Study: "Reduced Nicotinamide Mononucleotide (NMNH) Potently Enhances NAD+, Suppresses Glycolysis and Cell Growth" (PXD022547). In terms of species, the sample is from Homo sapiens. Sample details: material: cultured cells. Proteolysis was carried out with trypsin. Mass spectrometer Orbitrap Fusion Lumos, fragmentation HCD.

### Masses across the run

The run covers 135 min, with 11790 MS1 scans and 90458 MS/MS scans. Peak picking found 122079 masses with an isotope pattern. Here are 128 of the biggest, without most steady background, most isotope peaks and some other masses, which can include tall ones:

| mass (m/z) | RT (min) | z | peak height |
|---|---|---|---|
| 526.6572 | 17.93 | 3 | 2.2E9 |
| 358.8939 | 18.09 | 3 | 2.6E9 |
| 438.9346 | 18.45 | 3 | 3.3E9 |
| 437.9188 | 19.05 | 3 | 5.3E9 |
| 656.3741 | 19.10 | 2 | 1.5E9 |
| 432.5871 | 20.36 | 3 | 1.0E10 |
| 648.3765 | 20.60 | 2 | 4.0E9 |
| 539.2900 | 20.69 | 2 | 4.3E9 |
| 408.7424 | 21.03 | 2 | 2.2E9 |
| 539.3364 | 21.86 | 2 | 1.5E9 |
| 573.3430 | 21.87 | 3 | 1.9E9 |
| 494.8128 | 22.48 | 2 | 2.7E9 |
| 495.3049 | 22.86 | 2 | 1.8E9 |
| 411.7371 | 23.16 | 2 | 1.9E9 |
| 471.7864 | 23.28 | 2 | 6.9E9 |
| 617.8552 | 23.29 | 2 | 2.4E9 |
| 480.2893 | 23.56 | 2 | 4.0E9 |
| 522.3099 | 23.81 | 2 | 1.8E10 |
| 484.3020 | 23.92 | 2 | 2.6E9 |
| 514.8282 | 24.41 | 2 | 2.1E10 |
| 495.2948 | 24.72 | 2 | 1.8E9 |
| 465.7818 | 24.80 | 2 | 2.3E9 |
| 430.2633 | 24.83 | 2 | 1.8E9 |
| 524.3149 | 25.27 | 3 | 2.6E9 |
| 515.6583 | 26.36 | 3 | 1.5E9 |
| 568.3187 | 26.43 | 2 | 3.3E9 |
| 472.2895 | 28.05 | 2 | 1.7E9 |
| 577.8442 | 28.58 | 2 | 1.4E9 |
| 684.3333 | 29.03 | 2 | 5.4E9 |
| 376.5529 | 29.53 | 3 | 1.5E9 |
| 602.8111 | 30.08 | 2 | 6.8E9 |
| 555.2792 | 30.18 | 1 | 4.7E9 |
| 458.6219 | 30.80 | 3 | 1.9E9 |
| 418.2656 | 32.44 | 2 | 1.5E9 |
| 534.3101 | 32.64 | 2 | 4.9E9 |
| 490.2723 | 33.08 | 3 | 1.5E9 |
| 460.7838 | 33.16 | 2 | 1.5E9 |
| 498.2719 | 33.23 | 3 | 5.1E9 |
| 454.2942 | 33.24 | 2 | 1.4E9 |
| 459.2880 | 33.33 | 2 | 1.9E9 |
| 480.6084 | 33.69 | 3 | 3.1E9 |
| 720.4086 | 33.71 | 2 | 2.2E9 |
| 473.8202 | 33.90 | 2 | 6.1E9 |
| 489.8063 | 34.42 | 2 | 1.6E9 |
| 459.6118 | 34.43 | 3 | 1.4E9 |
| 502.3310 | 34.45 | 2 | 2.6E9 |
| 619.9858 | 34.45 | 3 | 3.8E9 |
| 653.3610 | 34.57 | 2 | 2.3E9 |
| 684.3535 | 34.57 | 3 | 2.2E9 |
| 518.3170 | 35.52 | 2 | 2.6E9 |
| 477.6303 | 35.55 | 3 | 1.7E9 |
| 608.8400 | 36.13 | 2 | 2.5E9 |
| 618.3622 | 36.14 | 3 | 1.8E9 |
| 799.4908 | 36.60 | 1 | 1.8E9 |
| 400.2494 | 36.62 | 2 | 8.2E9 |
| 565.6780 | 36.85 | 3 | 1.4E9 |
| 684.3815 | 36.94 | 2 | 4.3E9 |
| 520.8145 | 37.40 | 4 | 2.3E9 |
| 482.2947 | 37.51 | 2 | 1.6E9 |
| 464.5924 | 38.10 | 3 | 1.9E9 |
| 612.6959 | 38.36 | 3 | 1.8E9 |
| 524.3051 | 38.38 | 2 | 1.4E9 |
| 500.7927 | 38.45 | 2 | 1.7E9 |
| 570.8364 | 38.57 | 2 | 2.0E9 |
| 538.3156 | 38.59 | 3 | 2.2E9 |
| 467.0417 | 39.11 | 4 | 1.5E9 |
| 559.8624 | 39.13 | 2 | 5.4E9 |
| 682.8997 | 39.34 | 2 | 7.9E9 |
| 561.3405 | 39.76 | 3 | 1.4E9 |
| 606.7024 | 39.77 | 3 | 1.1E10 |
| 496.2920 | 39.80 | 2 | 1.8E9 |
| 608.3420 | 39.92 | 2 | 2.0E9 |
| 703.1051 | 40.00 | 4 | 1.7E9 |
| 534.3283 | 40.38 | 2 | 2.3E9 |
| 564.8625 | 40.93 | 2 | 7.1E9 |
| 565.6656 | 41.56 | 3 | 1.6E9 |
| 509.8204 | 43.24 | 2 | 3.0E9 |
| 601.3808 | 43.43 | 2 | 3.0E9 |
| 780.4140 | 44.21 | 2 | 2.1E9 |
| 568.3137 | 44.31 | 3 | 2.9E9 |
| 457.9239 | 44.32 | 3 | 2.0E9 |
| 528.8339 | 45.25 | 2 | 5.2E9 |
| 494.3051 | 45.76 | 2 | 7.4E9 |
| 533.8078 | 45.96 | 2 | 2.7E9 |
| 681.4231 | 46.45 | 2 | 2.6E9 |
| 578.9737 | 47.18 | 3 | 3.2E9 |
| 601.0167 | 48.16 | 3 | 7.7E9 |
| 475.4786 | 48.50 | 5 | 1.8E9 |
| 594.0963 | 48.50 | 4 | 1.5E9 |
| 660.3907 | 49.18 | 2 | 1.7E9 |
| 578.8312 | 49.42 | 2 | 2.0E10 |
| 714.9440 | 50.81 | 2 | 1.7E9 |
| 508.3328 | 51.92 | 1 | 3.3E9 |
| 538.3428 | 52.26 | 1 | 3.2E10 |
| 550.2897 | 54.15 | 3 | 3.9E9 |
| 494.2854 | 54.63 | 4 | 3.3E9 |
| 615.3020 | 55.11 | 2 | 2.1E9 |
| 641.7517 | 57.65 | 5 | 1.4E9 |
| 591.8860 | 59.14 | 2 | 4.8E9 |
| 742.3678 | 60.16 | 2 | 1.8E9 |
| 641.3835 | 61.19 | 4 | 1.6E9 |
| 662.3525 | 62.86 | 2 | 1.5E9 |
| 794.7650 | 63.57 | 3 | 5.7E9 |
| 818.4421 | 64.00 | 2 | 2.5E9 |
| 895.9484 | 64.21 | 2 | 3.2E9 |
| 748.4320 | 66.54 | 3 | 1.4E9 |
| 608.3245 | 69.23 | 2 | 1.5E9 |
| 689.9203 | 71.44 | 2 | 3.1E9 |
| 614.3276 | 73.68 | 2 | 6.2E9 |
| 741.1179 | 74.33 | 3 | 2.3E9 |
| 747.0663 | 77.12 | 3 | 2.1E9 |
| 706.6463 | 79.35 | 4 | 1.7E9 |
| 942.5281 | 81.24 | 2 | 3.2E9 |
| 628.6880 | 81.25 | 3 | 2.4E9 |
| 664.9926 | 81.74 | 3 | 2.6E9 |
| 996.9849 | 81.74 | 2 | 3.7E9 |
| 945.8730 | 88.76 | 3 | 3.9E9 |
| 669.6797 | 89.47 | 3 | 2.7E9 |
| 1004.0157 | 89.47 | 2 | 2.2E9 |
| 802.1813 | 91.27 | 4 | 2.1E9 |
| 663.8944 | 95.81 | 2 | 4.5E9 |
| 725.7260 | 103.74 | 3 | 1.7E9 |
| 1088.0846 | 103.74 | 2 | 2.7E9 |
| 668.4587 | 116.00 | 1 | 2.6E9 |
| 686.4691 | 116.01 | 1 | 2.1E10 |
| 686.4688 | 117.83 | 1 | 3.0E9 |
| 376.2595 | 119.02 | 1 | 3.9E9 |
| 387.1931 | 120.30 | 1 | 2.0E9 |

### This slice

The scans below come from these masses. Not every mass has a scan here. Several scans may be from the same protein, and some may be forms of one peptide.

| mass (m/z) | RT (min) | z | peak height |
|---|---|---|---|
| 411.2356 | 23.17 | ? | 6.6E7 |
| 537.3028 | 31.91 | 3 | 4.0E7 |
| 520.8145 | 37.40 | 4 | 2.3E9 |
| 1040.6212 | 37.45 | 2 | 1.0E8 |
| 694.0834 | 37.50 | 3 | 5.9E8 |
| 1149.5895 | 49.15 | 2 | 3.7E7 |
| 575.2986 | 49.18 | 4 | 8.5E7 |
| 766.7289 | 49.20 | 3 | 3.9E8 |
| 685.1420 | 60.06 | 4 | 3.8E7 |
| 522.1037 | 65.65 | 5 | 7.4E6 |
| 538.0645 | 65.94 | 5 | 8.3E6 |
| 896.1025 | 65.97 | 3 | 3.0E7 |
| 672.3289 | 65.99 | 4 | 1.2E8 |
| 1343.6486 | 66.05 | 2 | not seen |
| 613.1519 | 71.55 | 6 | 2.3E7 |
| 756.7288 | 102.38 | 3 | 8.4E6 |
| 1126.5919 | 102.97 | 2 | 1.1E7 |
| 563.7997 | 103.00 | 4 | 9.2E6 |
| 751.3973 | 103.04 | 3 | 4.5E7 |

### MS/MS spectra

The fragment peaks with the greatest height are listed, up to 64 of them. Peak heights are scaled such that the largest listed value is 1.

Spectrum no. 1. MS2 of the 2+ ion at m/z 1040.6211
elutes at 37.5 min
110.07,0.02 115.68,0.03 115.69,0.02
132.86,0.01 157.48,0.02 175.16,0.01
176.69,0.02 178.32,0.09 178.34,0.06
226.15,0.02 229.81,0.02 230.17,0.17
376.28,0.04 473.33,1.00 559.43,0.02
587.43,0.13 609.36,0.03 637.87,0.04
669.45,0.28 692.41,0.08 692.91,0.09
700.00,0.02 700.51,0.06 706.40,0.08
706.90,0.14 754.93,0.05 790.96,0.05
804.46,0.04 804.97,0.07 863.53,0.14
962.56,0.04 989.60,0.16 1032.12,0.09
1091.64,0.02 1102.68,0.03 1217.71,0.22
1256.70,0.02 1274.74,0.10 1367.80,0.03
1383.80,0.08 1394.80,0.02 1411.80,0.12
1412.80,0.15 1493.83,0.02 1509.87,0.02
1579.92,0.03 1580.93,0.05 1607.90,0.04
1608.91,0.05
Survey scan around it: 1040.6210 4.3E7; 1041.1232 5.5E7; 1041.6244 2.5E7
Likeliest peptide: [TMT6plex]-K[TMT6plex]ISSDLDGHPVPK[TMT6plex]
Est. probability: 99%
From: Transketolase (TKT, P29401)
Assigned peaks: 376.28 (y1) | 473.33 (y2) | 669.45 (y4) | 863.53 (y6) | 1091.64 (y8) | 587.43 (b1) | 700.51 (b2) | 989.60 (b5) | 1102.68 (b6) | 1217.71 (b7) | 609.36 (b7^2) | 1274.74 (b8) | 637.87 (b8^2) | 1411.80 (b9) | 706.40 (b9^2) | 754.93 (b10^2) | 804.46 (b11^2) | 559.43 (a1) | 1383.80 (a9) | 110.07 (imm H) | 230.17 (intact tag) | 804.97 (b11^2 isotope) | 1412.80 (b9 isotope)

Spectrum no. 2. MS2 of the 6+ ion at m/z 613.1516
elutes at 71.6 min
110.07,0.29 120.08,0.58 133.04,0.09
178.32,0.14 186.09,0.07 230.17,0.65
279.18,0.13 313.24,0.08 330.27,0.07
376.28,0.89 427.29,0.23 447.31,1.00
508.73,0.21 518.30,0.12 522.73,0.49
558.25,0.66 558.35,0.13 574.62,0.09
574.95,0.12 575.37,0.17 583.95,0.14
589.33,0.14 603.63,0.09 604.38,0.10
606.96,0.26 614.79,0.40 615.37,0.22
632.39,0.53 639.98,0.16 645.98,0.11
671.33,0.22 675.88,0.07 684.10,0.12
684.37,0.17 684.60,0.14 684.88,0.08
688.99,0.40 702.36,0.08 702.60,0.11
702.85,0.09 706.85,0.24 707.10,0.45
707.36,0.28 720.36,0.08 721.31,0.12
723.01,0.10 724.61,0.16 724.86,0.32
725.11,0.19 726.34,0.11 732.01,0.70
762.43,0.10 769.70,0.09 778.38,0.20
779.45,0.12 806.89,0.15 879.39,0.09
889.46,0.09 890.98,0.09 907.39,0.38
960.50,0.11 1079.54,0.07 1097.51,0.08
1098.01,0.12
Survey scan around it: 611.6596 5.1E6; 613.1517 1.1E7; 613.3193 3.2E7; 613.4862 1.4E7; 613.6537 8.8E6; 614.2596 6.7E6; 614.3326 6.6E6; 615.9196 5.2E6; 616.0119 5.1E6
Likeliest peptide: RC[Carbamidomethyl]EAFGWHAIIVDGHSVEELC[Carbamidomethyl]K[TMT6plex]AFGQAK[TMT6plex]
Est. probability: 99%
From: Transketolase (TKT, P29401)
Assigned peaks: 376.28 (y1) | 447.31 (y2) | 575.37 (y3) | 632.39 (y4) | 604.38 (y7^2) | 721.31 (b6) | 907.39 (b7) | 522.73 (b8^2) | 558.25 (b9^2) | 614.79 (b10^2) | 671.33 (b11^2) | 778.38 (b13^2) | 806.89 (b14^2) | 583.95 (b15^3) | 645.98 (b17^3) | 688.99 (b18^3) | 1097.51 (b19^2) | 732.01 (b19^3) | 769.70 (b20^3) | 558.35 (y3-NH3) | 615.37 (y4-NH3) | 762.43 (y5-NH3) | 675.88 (y8-NH3^2) | 879.39 (a7) | 186.09 (internal GQ) | 518.30 (internal C[Carbamidomethyl]K[TMT6plex]) | 589.33 (internal C[Carbamidomethyl]K[TMT6plex]A) | 110.07 (imm H) | 120.08 (imm F) | 133.04 (imm C(cam)) | 230.17 (intact tag) | 1098.01 (b19^2 isotope)

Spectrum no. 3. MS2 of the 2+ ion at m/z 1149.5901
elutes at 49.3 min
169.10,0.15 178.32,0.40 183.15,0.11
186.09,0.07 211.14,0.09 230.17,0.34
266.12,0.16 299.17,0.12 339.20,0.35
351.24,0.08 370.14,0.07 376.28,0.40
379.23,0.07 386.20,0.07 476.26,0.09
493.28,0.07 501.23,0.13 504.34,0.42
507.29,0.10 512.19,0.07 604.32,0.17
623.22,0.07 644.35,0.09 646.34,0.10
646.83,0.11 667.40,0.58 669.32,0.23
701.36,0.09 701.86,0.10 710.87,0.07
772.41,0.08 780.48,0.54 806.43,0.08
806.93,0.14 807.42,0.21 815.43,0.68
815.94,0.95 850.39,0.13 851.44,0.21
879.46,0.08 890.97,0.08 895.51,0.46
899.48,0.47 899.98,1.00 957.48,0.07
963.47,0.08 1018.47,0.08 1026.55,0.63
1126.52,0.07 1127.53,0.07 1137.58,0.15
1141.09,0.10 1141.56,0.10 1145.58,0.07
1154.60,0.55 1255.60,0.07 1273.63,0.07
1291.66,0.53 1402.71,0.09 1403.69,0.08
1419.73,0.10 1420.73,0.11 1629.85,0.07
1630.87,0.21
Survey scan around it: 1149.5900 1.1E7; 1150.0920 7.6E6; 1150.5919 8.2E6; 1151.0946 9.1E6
Likeliest peptide: LGQSDPAPLQHQMDIYQK[TMT6plex]
Est. probability: 99%
From: Transketolase (TKT, P29401)
Assigned peaks: 376.28 (y1) | 504.34 (y2) | 667.40 (y3) | 780.48 (y4) | 895.51 (y5) | 1026.55 (y6) | 1154.60 (y7) | 1291.66 (y8) | 1419.73 (y9) | 1629.85 (y11) | 815.43 (y11^2) | 899.48 (y13^2) | 299.17 (b3) | 386.20 (b4) | 501.23 (b5) | 669.32 (b7) | 879.46 (b9) | 1137.58 (y7-NH3) | 1402.71 (y9-NH3) | 701.36 (y9-H2O^2) | 701.86 (y9-NH3^2) | 806.43 (y11-H2O^2) | 806.93 (y11-NH3^2) | 890.97 (y13-NH3^2) | 1255.60 (b12-NH3) | 1141.09 (parent-NH3^2) | 169.10 (internal PA) | 183.15 (internal PL-CO) | 186.09 (internal GQ) | 211.14 (internal PL) | 266.12 (internal QH) | 339.20 (internal PLQ) | 379.23 (internal PAPL) | 507.29 (internal PAPLQ) | 512.19 (internal HQMD) | 604.32 (internal PLQHQ) | 644.35 (internal PAPLQH) | 230.17 (intact tag) | 815.94 (y11^2 isotope) | 899.98 (y13^2 isotope) | 1420.73 (y9 isotope)

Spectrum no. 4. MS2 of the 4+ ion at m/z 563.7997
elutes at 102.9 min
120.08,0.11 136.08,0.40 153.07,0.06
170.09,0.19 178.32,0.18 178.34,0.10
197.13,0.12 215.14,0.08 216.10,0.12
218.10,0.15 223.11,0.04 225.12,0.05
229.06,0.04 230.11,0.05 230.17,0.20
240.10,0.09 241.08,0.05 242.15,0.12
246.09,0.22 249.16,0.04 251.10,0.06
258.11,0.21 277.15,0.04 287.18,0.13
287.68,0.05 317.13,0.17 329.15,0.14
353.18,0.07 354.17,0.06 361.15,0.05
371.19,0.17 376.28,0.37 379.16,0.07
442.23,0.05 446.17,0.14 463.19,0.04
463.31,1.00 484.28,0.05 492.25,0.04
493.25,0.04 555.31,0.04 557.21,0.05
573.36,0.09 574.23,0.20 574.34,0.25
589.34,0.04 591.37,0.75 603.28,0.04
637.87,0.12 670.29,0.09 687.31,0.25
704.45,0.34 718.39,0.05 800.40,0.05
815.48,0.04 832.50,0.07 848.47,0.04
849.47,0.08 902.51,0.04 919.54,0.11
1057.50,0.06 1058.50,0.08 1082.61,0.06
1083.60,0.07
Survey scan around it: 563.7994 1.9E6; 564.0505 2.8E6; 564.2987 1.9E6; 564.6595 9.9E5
Likeliest peptide: NMAEQIIQEIYSQIQSK[TMT6plex]
Est. probability: 99%
From: Transketolase (TKT, P29401)
Assigned peaks: 376.28 (y1) | 463.31 (y2) | 591.37 (y3) | 704.45 (y4) | 832.50 (y5) | 919.54 (y6) | 1082.61 (y7) | 246.09 (b2) | 317.13 (b3) | 446.17 (b4) | 574.23 (b5) | 687.31 (b6) | 800.40 (b7) | 1057.50 (b9) | 573.36 (y3-H2O) | 574.34 (y3-NH3) | 287.18 (y3-H2O^2) | 815.48 (y5-NH3) | 902.51 (y6-NH3) | 589.34 (y8-H2O^2) | 718.39 (y10-NH3^2) | 229.06 (b2-NH3) | 670.29 (b6-NH3) | 218.10 (a2) | 216.10 (internal SQ) | 223.11 (internal YS-CO) | 230.11 (internal EQ-CO) | 240.10 (internal EQ-H2O) | 242.15 (internal QI) | 249.16 (internal IY-CO) | 251.10 (internal YS) | 258.11 (internal EQ) | 277.15 (internal IY) | 329.15 (internal AEQ) | 353.18 (internal EQI-H2O) | 361.15 (internal YSQ-H2O) | 371.19 (internal EQI) | 379.16 (internal YSQ) | 442.23 (internal AEQI) | 484.28 (internal EQII) | 492.25 (internal IYSQ) | 136.08 (imm Y) | 230.17 (intact tag) | 1058.50 (b9 isotope) | 1083.60 (y7 isotope)

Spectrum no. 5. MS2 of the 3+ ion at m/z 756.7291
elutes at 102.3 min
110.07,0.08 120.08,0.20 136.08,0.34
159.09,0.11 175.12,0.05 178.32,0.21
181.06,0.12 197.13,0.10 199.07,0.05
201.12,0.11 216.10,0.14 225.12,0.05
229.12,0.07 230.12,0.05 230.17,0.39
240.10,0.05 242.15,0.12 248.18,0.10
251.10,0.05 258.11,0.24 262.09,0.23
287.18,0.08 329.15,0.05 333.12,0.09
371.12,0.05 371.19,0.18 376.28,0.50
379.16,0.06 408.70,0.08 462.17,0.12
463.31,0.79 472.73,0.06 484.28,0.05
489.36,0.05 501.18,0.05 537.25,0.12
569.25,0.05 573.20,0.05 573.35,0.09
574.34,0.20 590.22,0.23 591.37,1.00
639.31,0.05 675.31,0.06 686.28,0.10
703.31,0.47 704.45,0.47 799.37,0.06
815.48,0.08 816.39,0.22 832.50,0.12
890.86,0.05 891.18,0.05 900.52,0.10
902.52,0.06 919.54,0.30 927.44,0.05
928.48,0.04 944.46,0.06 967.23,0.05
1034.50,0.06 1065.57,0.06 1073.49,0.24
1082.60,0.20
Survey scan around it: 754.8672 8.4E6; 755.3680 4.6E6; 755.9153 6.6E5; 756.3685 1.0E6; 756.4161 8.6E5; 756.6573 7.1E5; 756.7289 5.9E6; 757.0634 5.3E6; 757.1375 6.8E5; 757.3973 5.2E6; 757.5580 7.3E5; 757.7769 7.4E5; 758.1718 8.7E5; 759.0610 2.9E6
Compared with scan 4, the neutral mass is about 16.00 Da heavier. The peaks in common include that scan's y1, y2, y3, y4, y6 and y7. Moved by the same mass: scan 4's b2 to 262.09, b3 to 333.12, b4 to 462.17, b5 to 590.22, b6 to 703.31.
Likeliest peptide: NM[Oxidation]AEQIIQEIYSQIQSK[TMT6plex]
Est. probability: 99%
From: Transketolase (TKT, P29401)
Assigned peaks: 376.28 (y1) | 463.31 (y2) | 591.37 (y3) | 704.45 (y4) | 919.54 (y6) | 1082.60 (y7) | 262.09 (b2) | 333.12 (b3) | 462.17 (b4) | 590.22 (b5) | 703.31 (b6) | 816.39 (b7) | 1073.49 (b9) | 573.35 (y3-H2O) | 574.34 (y3-NH3) | 287.18 (y3-H2O^2) | 815.48 (y5-NH3) | 902.52 (y6-NH3) | 1065.57 (y7-NH3) | 573.20 (b5-NH3) | 686.28 (b6-NH3) | 799.37 (b7-NH3) | 675.31 (a6) | 216.10 (internal SQ) | 230.12 (internal EQ-CO) | 240.10 (internal EQ-H2O) | 242.15 (internal QI) | 251.10 (internal YS) | 258.11 (internal EQ) | 329.15 (internal AEQ) | 371.19 (internal EQI) | 379.16 (internal YSQ) | 484.28 (internal EQII) | 136.08 (imm Y) | 230.17 (intact tag)

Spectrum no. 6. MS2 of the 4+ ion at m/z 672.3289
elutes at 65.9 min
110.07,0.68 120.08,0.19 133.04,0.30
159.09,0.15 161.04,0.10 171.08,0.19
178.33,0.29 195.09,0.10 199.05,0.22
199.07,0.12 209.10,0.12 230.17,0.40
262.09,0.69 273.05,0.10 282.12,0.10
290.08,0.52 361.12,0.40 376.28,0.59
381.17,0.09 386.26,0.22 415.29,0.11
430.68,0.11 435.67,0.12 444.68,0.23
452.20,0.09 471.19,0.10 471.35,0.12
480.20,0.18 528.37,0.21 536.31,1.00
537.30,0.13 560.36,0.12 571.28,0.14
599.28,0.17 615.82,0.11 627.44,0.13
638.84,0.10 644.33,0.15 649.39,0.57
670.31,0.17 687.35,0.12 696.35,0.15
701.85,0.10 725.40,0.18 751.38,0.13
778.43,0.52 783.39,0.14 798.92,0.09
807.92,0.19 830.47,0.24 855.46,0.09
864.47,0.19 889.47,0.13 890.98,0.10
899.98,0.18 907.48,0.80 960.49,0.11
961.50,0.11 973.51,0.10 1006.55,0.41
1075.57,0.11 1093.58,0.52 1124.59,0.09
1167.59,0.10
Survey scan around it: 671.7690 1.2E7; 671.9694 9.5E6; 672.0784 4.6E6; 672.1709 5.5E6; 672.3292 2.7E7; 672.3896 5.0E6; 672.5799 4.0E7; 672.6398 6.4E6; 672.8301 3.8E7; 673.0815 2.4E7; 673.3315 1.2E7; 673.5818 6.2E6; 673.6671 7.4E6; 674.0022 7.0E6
Likeliest peptide: C[Carbamidomethyl]EAFGWHAIIVDGHSVEELC[Carbamidomethyl]K[TMT6plex]
Est. probability: 99%
From: Transketolase (TKT, P29401)
Assigned peaks: 376.28 (y1) | 536.31 (y2) | 649.39 (y3) | 778.43 (y4) | 907.48 (y5) | 1006.55 (y6) | 1093.58 (y7) | 615.82 (y8^2) | 644.33 (y9^2) | 701.85 (y10^2) | 751.38 (y11^2) | 807.92 (y12^2) | 864.47 (y13^2) | 899.98 (y14^2) | 290.08 (b2) | 361.12 (b3) | 444.68 (b7^2) | 480.20 (b8^2) | 889.47 (y5-H2O) | 1075.57 (y7-H2O) | 798.92 (y12-H2O^2) | 855.46 (y13-H2O^2) | 890.98 (y14-H2O^2) | 435.67 (b7-H2O^2) | 471.19 (b8-H2O^2) | 133.04 (a1) | 262.09 (a2) | 195.09 (internal GH) | 209.10 (internal HA) | 282.12 (internal GHS) | 452.20 (internal GWHA) | 110.07 (imm H) | 120.08 (imm F) | 159.09 (imm W) | 230.17 (intact tag)

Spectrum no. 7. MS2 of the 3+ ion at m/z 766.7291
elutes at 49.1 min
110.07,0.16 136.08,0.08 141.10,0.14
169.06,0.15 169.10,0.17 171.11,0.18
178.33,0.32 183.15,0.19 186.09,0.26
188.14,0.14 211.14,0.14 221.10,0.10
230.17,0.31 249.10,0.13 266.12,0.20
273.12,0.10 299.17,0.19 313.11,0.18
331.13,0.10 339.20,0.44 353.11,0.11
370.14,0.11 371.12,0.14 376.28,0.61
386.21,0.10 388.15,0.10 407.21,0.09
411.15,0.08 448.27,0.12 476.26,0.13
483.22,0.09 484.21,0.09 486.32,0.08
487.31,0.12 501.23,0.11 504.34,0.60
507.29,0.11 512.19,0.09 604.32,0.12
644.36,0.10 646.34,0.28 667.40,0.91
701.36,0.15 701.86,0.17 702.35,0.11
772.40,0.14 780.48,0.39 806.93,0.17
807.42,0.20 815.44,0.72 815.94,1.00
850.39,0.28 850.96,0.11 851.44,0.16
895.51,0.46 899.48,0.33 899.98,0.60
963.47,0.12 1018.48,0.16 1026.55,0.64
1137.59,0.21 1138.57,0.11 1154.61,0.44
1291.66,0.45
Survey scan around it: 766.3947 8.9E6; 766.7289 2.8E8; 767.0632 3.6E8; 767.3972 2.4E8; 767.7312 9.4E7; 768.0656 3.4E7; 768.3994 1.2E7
The same neutral mass as scan 3, at another charge and at about the same time. Recurring here: that scan's y3, y4, y5, y6, y7, y8, y11^2 and y13^2.
Likeliest peptide: LGQSDPAPLQHQMDIYQK[TMT6plex]
Est. probability: 99%
From: Transketolase (TKT, P29401)
Assigned peaks: 376.28 (y1) | 504.34 (y2) | 667.40 (y3) | 780.48 (y4) | 895.51 (y5) | 1026.55 (y6) | 1154.61 (y7) | 1291.66 (y8) | 646.34 (y8^2) | 815.44 (y11^2) | 850.96 (y12^2) | 899.48 (y13^2) | 171.11 (b2) | 299.17 (b3) | 386.21 (b4) | 501.23 (b5) | 486.32 (y2-H2O) | 487.31 (y2-NH3) | 1137.59 (y7-NH3) | 701.36 (y9-H2O^2) | 701.86 (y9-NH3^2) | 806.93 (y11-NH3^2) | 483.22 (b5-H2O) | 484.21 (b5-NH3) | 141.10 (internal PA-CO) | 169.10 (internal PA) | 183.15 (internal PL-CO) | 186.09 (internal GQ) | 211.14 (internal PL) | 266.12 (internal QH) | 273.12 (internal GQS) | 313.11 (internal QSD-H2O) | 331.13 (internal QSD) | 339.20 (internal PLQ) | 388.15 (internal GQSD) | 476.26 (internal PLQH) | 507.29 (internal PAPLQ) | 512.19 (internal HQMD) | 604.32 (internal PLQHQ) | 644.36 (internal PAPLQH) | 110.07 (imm H) | 136.08 (imm Y) | 230.17 (intact tag) | 807.42 (y11-NH3^2 isotope) | 815.94 (y11^2 isotope) | 899.98 (y13^2 isotope)

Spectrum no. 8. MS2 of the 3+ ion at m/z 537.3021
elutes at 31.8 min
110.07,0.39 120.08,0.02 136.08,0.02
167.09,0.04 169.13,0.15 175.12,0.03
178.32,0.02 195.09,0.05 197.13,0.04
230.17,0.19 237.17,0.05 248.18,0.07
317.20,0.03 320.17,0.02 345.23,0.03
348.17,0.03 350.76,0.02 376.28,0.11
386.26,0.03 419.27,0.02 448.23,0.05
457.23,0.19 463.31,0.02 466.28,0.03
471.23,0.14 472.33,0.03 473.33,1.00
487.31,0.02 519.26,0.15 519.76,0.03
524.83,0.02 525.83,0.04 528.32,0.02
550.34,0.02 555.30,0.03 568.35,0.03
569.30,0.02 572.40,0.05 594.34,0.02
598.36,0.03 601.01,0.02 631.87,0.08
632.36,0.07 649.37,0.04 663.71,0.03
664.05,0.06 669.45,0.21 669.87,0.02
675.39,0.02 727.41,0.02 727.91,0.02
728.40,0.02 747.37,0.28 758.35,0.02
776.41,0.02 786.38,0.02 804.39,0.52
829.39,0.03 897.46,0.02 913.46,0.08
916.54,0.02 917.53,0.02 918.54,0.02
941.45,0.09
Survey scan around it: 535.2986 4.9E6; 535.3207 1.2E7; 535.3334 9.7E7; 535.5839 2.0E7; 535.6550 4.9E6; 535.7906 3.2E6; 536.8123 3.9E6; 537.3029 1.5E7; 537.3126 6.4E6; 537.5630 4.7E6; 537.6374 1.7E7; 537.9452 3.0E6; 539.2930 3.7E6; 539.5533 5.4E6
Relative to scan 1, this peptide measures about 470.34 Da lighter. Shared peaks include that scan's y1, y2 and y4. Moved by the same mass, divided by the ion's charge: that scan's b5 to 519.26 (b3 here), b7 to 747.37 (b5 here), b8 to 804.39 (b6 here), b9 to 941.45 (b7 here), b9^2 to 471.23 (b7^2 here).
Likeliest peptide: [TMT6plex]-SSDLDGHPVPK[TMT6plex]
Est. probability: 99%
From: Transketolase (TKT, P29401)
Assigned peaks: 376.28 (y1) | 473.33 (y2) | 237.17 (y2^2) | 572.40 (y3) | 669.45 (y4) | 317.20 (b1) | 519.26 (b3) | 747.37 (b5) | 804.39 (b6) | 941.45 (b7) | 471.23 (b7^2) | 519.76 (b8^2) | 569.30 (b9^2) | 786.38 (b6-H2O) | 776.41 (a6) | 913.46 (a7) | 167.09 (internal GH-CO) | 169.13 (internal PV-CO) | 195.09 (internal GH) | 197.13 (internal PV) | 110.07 (imm H) | 230.17 (intact tag)

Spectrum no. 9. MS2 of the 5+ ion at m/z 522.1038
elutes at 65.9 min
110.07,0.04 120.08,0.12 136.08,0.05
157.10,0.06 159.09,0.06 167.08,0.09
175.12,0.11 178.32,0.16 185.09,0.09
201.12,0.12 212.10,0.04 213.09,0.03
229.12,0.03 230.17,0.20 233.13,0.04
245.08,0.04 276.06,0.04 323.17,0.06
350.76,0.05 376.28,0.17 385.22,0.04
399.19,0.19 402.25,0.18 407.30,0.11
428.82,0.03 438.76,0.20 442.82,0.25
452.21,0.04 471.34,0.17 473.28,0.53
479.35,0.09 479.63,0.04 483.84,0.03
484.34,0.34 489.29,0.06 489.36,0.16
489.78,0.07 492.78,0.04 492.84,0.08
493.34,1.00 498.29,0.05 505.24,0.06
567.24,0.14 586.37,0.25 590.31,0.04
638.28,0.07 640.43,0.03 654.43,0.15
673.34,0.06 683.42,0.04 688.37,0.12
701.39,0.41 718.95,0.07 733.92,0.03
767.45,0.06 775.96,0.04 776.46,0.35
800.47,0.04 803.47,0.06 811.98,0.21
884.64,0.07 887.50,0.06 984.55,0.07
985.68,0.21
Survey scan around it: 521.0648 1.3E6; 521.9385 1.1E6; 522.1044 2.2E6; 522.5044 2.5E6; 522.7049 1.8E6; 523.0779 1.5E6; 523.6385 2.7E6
Likeliest peptide: [TMT6plex]-K[TMT6plex]ILATPPQEDAPSVDIANIR
Est. probability: 99%
From: Transketolase (TKT, P29401)
Assigned peaks: 175.12 (y1) | 402.25 (y3) | 473.28 (y4) | 586.37 (y5) | 701.39 (y6) | 800.47 (y7) | 887.50 (y8) | 984.55 (y9) | 492.78 (y9^2) | 350.76 (b2^2) | 407.30 (b3^2) | 884.64 (b4) | 442.82 (b4^2) | 985.68 (b5) | 493.34 (b5^2) | 654.43 (b8^2) | 718.95 (b9^2) | 776.46 (b10^2) | 811.98 (b11^2) | 385.22 (y3-NH3) | 484.34 (b5-H2O^2) | 767.45 (b10-H2O^2) | 803.47 (b11-NH3^2) | 157.10 (internal PS-CO) | 167.08 (internal PS-H2O) | 185.09 (internal PS) | 201.12 (internal DI-CO) | 229.12 (internal DI) | 245.08 (internal ED) | 323.17 (internal PPQ) | 399.19 (internal PSVD) | 452.21 (internal PPQE) | 567.24 (internal PPQED) | 638.28 (internal PPQEDA) | 230.17 (intact tag)

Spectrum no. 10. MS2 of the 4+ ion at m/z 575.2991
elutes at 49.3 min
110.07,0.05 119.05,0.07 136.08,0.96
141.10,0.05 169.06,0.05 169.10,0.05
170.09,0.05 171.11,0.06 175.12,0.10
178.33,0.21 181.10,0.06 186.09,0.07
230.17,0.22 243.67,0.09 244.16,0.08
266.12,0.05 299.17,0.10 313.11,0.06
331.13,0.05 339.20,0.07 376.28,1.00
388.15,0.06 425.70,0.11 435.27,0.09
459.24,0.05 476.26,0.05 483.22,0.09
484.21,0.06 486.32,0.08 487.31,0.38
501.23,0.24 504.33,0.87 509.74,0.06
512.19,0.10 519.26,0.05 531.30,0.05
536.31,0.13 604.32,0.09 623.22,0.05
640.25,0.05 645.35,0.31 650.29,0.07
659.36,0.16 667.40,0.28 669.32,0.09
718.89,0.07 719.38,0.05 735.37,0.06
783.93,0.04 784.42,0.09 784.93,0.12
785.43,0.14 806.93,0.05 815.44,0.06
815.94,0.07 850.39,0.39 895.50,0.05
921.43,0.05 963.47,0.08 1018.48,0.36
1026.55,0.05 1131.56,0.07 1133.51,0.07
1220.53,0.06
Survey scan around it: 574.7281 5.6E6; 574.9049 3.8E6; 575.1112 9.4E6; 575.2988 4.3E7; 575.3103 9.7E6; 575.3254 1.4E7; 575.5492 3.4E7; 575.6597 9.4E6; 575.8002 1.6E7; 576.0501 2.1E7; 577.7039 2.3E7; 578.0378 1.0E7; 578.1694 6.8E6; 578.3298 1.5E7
The same neutral mass as scan 3, in a different charge state and at about the same time. The peaks in common include that scan's b5, b7, y1, y2, y3, y5, y6 and y11^2.
Likeliest peptide: LGQSDPAPLQHQMDIYQK[TMT6plex]
Est. probability: 99%
From: Transketolase (TKT, P29401)
Assigned peaks: 376.28 (y1) | 504.33 (y2) | 667.40 (y3) | 895.50 (y5) | 1026.55 (y6) | 815.44 (y11^2) | 171.11 (b2) | 299.17 (b3) | 501.23 (b5) | 669.32 (b7) | 486.32 (y2-H2O) | 487.31 (y2-NH3) | 244.16 (y2-NH3^2) | 806.93 (y11-NH3^2) | 483.22 (b5-H2O) | 141.10 (internal PA-CO) | 169.10 (internal PA) | 186.09 (internal GQ) | 266.12 (internal QH) | 313.11 (internal QSD-H2O) | 331.13 (internal QSD) | 339.20 (internal PLQ) | 388.15 (internal GQSD) | 476.26 (internal PLQH) | 512.19 (internal HQMD) | 604.32 (internal PLQHQ) | 110.07 (imm H) | 136.08 (imm Y) | 230.17 (intact tag) | 815.94 (y11^2 isotope)

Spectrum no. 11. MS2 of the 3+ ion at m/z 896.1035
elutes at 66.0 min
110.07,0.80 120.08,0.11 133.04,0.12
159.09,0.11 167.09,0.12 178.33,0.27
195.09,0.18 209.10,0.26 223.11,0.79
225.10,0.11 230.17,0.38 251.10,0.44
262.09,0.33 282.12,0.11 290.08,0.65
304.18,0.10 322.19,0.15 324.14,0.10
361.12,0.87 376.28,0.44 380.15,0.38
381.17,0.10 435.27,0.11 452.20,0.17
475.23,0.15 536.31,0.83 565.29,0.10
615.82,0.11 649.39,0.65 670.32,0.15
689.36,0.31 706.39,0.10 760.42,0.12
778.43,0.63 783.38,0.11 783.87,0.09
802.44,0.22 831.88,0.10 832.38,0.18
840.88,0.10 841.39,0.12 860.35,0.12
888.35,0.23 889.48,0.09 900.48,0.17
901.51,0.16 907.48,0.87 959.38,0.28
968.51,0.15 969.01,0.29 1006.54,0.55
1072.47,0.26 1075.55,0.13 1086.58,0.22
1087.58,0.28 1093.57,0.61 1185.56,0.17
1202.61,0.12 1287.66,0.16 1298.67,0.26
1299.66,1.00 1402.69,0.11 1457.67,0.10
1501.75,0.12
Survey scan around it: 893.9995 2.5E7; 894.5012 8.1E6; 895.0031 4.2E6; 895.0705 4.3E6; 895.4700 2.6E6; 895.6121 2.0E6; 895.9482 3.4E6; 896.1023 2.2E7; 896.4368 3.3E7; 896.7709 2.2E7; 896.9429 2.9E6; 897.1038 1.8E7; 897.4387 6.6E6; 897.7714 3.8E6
Same neutral mass as scan 6, at another charge and at about the same time. The peaks in common include that scan's y1, y2, y3, y4, y5, y6, y7 and y8^2.
Likeliest peptide: C[Carbamidomethyl]EAFGWHAIIVDGHSVEELC[Carbamidomethyl]K[TMT6plex]
Est. probability: 99%
From: Transketolase (TKT, P29401)
Assigned peaks: 376.28 (y1) | 536.31 (y2) | 649.39 (y3) | 778.43 (y4) | 907.48 (y5) | 1006.54 (y6) | 1093.57 (y7) | 615.82 (y8^2) | 1287.66 (y9) | 1402.69 (y10) | 1501.75 (y11) | 968.51 (y15^2) | 290.08 (b2) | 361.12 (b3) | 888.35 (b7) | 959.38 (b8) | 1072.47 (b9) | 1185.56 (b10) | 840.88 (b15^2) | 760.42 (y4-H2O) | 831.88 (b15-H2O^2) | 133.04 (a1) | 262.09 (a2) | 860.35 (a7) | 167.09 (internal GH-CO) | 195.09 (internal GH) | 209.10 (internal HA) | 225.10 (internal HS) | 282.12 (internal GHS) | 322.19 (internal HAI) | 324.14 (internal WH) | 381.17 (internal GWH) | 435.27 (internal HAII) | 452.20 (internal GWHA) | 110.07 (imm H) | 120.08 (imm F) | 159.09 (imm W) | 230.17 (intact tag) | 832.38 (b15-H2O^2 isotope) | 969.01 (y15^2 isotope)

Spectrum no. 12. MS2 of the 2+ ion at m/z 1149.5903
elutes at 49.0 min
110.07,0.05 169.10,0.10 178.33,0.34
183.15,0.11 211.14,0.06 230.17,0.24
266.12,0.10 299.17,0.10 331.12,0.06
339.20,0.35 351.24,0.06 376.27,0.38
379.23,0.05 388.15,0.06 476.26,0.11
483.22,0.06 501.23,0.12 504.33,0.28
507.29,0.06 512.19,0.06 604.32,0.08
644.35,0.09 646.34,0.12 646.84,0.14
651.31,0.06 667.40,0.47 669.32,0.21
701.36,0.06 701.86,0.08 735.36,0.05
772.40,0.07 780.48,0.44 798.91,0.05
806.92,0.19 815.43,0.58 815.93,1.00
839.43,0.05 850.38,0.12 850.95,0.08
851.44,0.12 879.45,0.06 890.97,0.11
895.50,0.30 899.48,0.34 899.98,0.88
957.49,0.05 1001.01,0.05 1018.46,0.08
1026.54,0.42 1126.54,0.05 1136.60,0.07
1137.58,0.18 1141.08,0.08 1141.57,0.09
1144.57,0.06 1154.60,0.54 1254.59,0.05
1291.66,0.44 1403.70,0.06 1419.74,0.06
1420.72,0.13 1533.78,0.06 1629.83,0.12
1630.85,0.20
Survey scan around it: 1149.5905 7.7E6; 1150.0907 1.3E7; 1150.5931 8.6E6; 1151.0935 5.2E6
Same precursor as scan 3 and at about the same time. Recurring here: scan 3's y4, y5, y6, y7, y8, y9, y11^2 and y13^2.
Likeliest peptide: LGQSDPAPLQHQMDIYQK[TMT6plex]
Est. probability: 99%
From: Transketolase (TKT, P29401)
Assigned peaks: 376.27 (y1) | 504.33 (y2) | 667.40 (y3) | 780.48 (y4) | 895.50 (y5) | 1026.54 (y6) | 1154.60 (y7) | 1291.66 (y8) | 1419.74 (y9) | 815.43 (y11^2) | 850.95 (y12^2) | 899.48 (y13^2) | 299.17 (b3) | 501.23 (b5) | 669.32 (b7) | 879.45 (b9) | 1144.57 (b11) | 1136.60 (y7-H2O) | 1137.58 (y7-NH3) | 701.36 (y9-H2O^2) | 701.86 (y9-NH3^2) | 806.92 (y11-NH3^2) | 483.22 (b5-H2O) | 651.31 (b7-H2O) | 1141.08 (parent-NH3^2) | 169.10 (internal PA) | 183.15 (internal PL-CO) | 211.14 (internal PL) | 266.12 (internal QH) | 331.12 (internal QSD) | 339.20 (internal PLQ) | 379.23 (internal PAPL) | 388.15 (internal GQSD) | 476.26 (internal PLQH) | 507.29 (internal PAPLQ) | 512.19 (internal HQMD) | 604.32 (internal PLQHQ) | 644.35 (internal PAPLQH) | 735.36 (internal PLQHQM) | 110.07 (imm H) | 230.17 (intact tag) | 815.93 (y11^2 isotope)

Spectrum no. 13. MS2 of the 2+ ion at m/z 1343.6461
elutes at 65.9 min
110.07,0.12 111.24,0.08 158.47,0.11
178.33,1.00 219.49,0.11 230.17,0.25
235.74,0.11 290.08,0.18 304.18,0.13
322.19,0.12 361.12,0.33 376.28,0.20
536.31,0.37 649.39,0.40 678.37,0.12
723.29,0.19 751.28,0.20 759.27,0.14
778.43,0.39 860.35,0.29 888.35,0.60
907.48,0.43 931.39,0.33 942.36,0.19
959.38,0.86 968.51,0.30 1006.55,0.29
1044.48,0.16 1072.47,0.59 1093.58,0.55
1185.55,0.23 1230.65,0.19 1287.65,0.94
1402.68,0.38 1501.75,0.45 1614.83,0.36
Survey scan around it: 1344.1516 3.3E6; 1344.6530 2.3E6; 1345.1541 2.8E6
The same neutral mass as scan 6, in a different charge state and at about the same time. Shared peaks include scan 6's b3, y1, y2, y3, y4, y5, y6 and y7.
Likeliest peptide: C[Carbamidomethyl]EAFGWHAIIVDGHSVEELC[Carbamidomethyl]K[TMT6plex]
Est. probability: 99%
From: Transketolase (TKT, P29401)
Assigned peaks: 376.28 (y1) | 536.31 (y2) | 649.39 (y3) | 778.43 (y4) | 907.48 (y5) | 1006.55 (y6) | 1093.58 (y7) | 1230.65 (y8) | 1287.65 (y9) | 1402.68 (y10) | 1501.75 (y11) | 1614.83 (y12) | 968.51 (y15^2) | 290.08 (b2) | 361.12 (b3) | 751.28 (b6) | 888.35 (b7) | 959.38 (b8) | 1072.47 (b9) | 1185.55 (b10) | 723.29 (a6) | 860.35 (a7) | 931.39 (a8) | 1044.48 (a9) | 322.19 (internal HAI) | 110.07 (imm H) | 230.17 (intact tag)

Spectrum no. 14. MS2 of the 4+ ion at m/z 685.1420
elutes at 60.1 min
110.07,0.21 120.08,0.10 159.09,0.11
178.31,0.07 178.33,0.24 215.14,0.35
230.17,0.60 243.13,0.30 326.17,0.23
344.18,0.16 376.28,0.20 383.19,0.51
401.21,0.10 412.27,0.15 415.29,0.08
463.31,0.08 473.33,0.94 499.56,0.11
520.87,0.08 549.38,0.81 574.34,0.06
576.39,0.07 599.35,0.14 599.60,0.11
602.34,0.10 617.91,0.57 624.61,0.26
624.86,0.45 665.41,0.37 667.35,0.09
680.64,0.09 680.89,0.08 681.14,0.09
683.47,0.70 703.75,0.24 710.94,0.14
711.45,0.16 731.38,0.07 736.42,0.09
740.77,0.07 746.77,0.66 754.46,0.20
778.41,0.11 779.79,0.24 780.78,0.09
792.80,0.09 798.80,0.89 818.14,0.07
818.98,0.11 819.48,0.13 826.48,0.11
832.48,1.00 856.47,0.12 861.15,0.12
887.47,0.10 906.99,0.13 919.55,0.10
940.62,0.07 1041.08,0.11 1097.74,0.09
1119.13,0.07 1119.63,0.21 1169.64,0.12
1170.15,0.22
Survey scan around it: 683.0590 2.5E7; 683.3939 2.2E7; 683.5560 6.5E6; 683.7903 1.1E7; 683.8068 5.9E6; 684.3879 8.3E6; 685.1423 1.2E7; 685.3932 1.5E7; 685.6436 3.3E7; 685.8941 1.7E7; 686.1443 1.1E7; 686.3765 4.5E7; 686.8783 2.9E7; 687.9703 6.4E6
Likeliest peptide: [TMT6plex]-GITGVEDK[Lactyl]ESWHGK[TMT6plex]PLPK[TMT6plex]
Est. probability: 65%
From: Transketolase (TKT, P29401), if the peptide is right
Assigned peaks: 376.28 (y1) | 473.33 (y2) | 683.47 (y4) | 520.87 (y5^2) | 1097.74 (y6) | 549.38 (y6^2) | 617.91 (y7^2) | 412.27 (y7^3) | 710.94 (y8^2) | 754.46 (y9^2) | 818.98 (y10^2) | 1041.08 (y13^2) | 1169.64 (y16^2) | 680.64 (parent-H2O^4) | 680.89 (parent-NH3^4) | 110.07 (imm H) | 159.09 (imm W) | 230.17 (intact tag) | 681.14 (parent-NH3^4 isotope) | 711.45 (y8^2 isotope) | 819.48 (y10^2 isotope) | 1170.15 (y16^2 isotope)

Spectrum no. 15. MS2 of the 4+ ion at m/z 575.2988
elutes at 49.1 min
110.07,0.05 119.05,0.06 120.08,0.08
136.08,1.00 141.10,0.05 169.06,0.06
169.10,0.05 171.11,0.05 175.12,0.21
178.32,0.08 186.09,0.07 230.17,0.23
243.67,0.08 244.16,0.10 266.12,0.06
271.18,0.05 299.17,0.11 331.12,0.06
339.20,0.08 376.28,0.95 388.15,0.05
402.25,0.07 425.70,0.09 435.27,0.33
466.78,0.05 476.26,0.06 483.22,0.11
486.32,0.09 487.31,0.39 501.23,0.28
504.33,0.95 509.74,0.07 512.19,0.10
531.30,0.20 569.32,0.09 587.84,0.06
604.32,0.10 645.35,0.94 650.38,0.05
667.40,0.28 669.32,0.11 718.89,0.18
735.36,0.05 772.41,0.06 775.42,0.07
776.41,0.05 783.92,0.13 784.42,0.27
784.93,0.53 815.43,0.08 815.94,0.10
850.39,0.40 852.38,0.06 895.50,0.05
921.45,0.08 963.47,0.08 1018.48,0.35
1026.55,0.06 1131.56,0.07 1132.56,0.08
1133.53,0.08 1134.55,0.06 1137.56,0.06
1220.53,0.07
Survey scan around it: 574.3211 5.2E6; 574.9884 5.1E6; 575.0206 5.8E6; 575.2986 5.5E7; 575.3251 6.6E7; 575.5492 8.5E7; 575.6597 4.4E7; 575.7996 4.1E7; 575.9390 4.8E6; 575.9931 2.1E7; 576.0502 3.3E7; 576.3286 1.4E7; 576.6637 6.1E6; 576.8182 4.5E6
The same neutral mass as scan 12, at another charge and at about the same time. Shared peaks include scan 12's b5, b7, y1, y2, y3, y5, y6 and y11^2.
Likeliest peptide: LGQSDPAPLQHQMDIYQK[TMT6plex]
Est. probability: 99%
From: Transketolase (TKT, P29401)
Assigned peaks: 376.28 (y1) | 504.33 (y2) | 667.40 (y3) | 895.50 (y5) | 1026.55 (y6) | 815.43 (y11^2) | 171.11 (b2) | 299.17 (b3) | 501.23 (b5) | 669.32 (b7) | 486.32 (y2-H2O) | 487.31 (y2-NH3) | 244.16 (y2-NH3^2) | 650.38 (y3-NH3) | 483.22 (b5-H2O) | 271.18 (a3) | 141.10 (internal PA-CO) | 169.10 (internal PA) | 186.09 (internal GQ) | 266.12 (internal QH) | 331.12 (internal QSD) | 339.20 (internal PLQ) | 388.15 (internal GQSD) | 476.26 (internal PLQH) | 512.19 (internal HQMD) | 604.32 (internal PLQHQ) | 735.36 (internal PLQHQM) | 110.07 (imm H) | 136.08 (imm Y) | 230.17 (intact tag) | 815.94 (y11^2 isotope)

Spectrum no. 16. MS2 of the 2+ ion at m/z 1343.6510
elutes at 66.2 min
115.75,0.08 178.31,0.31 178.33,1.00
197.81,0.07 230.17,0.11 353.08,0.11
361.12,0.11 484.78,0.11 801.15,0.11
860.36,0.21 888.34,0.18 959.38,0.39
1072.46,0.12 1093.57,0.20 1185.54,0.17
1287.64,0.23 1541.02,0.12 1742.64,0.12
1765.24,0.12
Same neutral mass as scan 11, at another charge and at about the same time. The peaks in common include scan 11's b3, b7, b8, b9, b10, y7 and y9.
Likeliest peptide: C[Carbamidomethyl]EAFGWHAIIVDGHSVEELC[Carbamidomethyl]K[TMT6plex]
Est. probability: 90%
From: Transketolase (TKT, P29401)
Assigned peaks: 1093.57 (y7) | 1287.64 (y9) | 361.12 (b3) | 888.34 (b7) | 959.38 (b8) | 1072.46 (b9) | 1185.54 (b10) | 230.17 (intact tag)

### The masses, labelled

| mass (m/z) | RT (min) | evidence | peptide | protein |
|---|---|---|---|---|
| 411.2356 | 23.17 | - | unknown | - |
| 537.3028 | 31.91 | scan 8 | [TMT6plex]-SSDLDGHPVPK[TMT6plex] | TKT |
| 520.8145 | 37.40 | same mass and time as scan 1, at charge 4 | [TMT6plex]-K[TMT6plex]ISSDLDGHPVPK[TMT6plex] | TKT |
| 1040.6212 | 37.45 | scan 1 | [TMT6plex]-K[TMT6plex]ISSDLDGHPVPK[TMT6plex] | TKT |
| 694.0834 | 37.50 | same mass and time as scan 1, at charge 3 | [TMT6plex]-K[TMT6plex]ISSDLDGHPVPK[TMT6plex] | TKT |
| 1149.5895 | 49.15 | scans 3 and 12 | LGQSDPAPLQHQMDIYQK[TMT6plex] | TKT |
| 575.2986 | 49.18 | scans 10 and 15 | LGQSDPAPLQHQMDIYQK[TMT6plex] | TKT |
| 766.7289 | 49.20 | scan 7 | LGQSDPAPLQHQMDIYQK[TMT6plex] | TKT |
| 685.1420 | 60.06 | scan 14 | [TMT6plex]-GITGVEDK[Lactyl]ESWHGK[TMT6plex]PLPK[TMT6plex] (uncertain) | TKT, if the peptide is right |
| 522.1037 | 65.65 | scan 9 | [TMT6plex]-K[TMT6plex]ILATPPQEDAPSVDIANIR | TKT |
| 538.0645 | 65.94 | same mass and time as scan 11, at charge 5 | C[Carbamidomethyl]EAFGWHAIIVDGHSVEELC[Carbamidomethyl]K[TMT6plex] | TKT |
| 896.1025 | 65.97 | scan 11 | C[Carbamidomethyl]EAFGWHAIIVDGHSVEELC[Carbamidomethyl]K[TMT6plex] | TKT |
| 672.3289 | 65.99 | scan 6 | C[Carbamidomethyl]EAFGWHAIIVDGHSVEELC[Carbamidomethyl]K[TMT6plex] | TKT |
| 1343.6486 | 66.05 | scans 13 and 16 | C[Carbamidomethyl]EAFGWHAIIVDGHSVEELC[Carbamidomethyl]K[TMT6plex] | TKT |
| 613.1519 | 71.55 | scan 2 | RC[Carbamidomethyl]EAFGWHAIIVDGHSVEELC[Carbamidomethyl]K[TMT6plex]AFGQAK[TMT6plex] | TKT |
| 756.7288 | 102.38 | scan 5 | NM[Oxidation]AEQIIQEIYSQIQSK[TMT6plex] | TKT |
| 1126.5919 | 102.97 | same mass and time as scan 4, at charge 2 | NMAEQIIQEIYSQIQSK[TMT6plex] | TKT |
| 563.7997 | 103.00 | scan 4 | NMAEQIIQEIYSQIQSK[TMT6plex] | TKT |
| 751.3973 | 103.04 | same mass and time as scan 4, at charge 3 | NMAEQIIQEIYSQIQSK[TMT6plex] | TKT |

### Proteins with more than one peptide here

- Scans 1, 2, 3, 4, 5, 6, 7, 8, 9, 10, 11, 12, 13, 15 and 16: 7 peptides of Transketolase (TKT, P29401). These scans cover residues 102-114, 187-232, 265-281 and 283-302 of its 623 residues. Scan 14 may belong here too.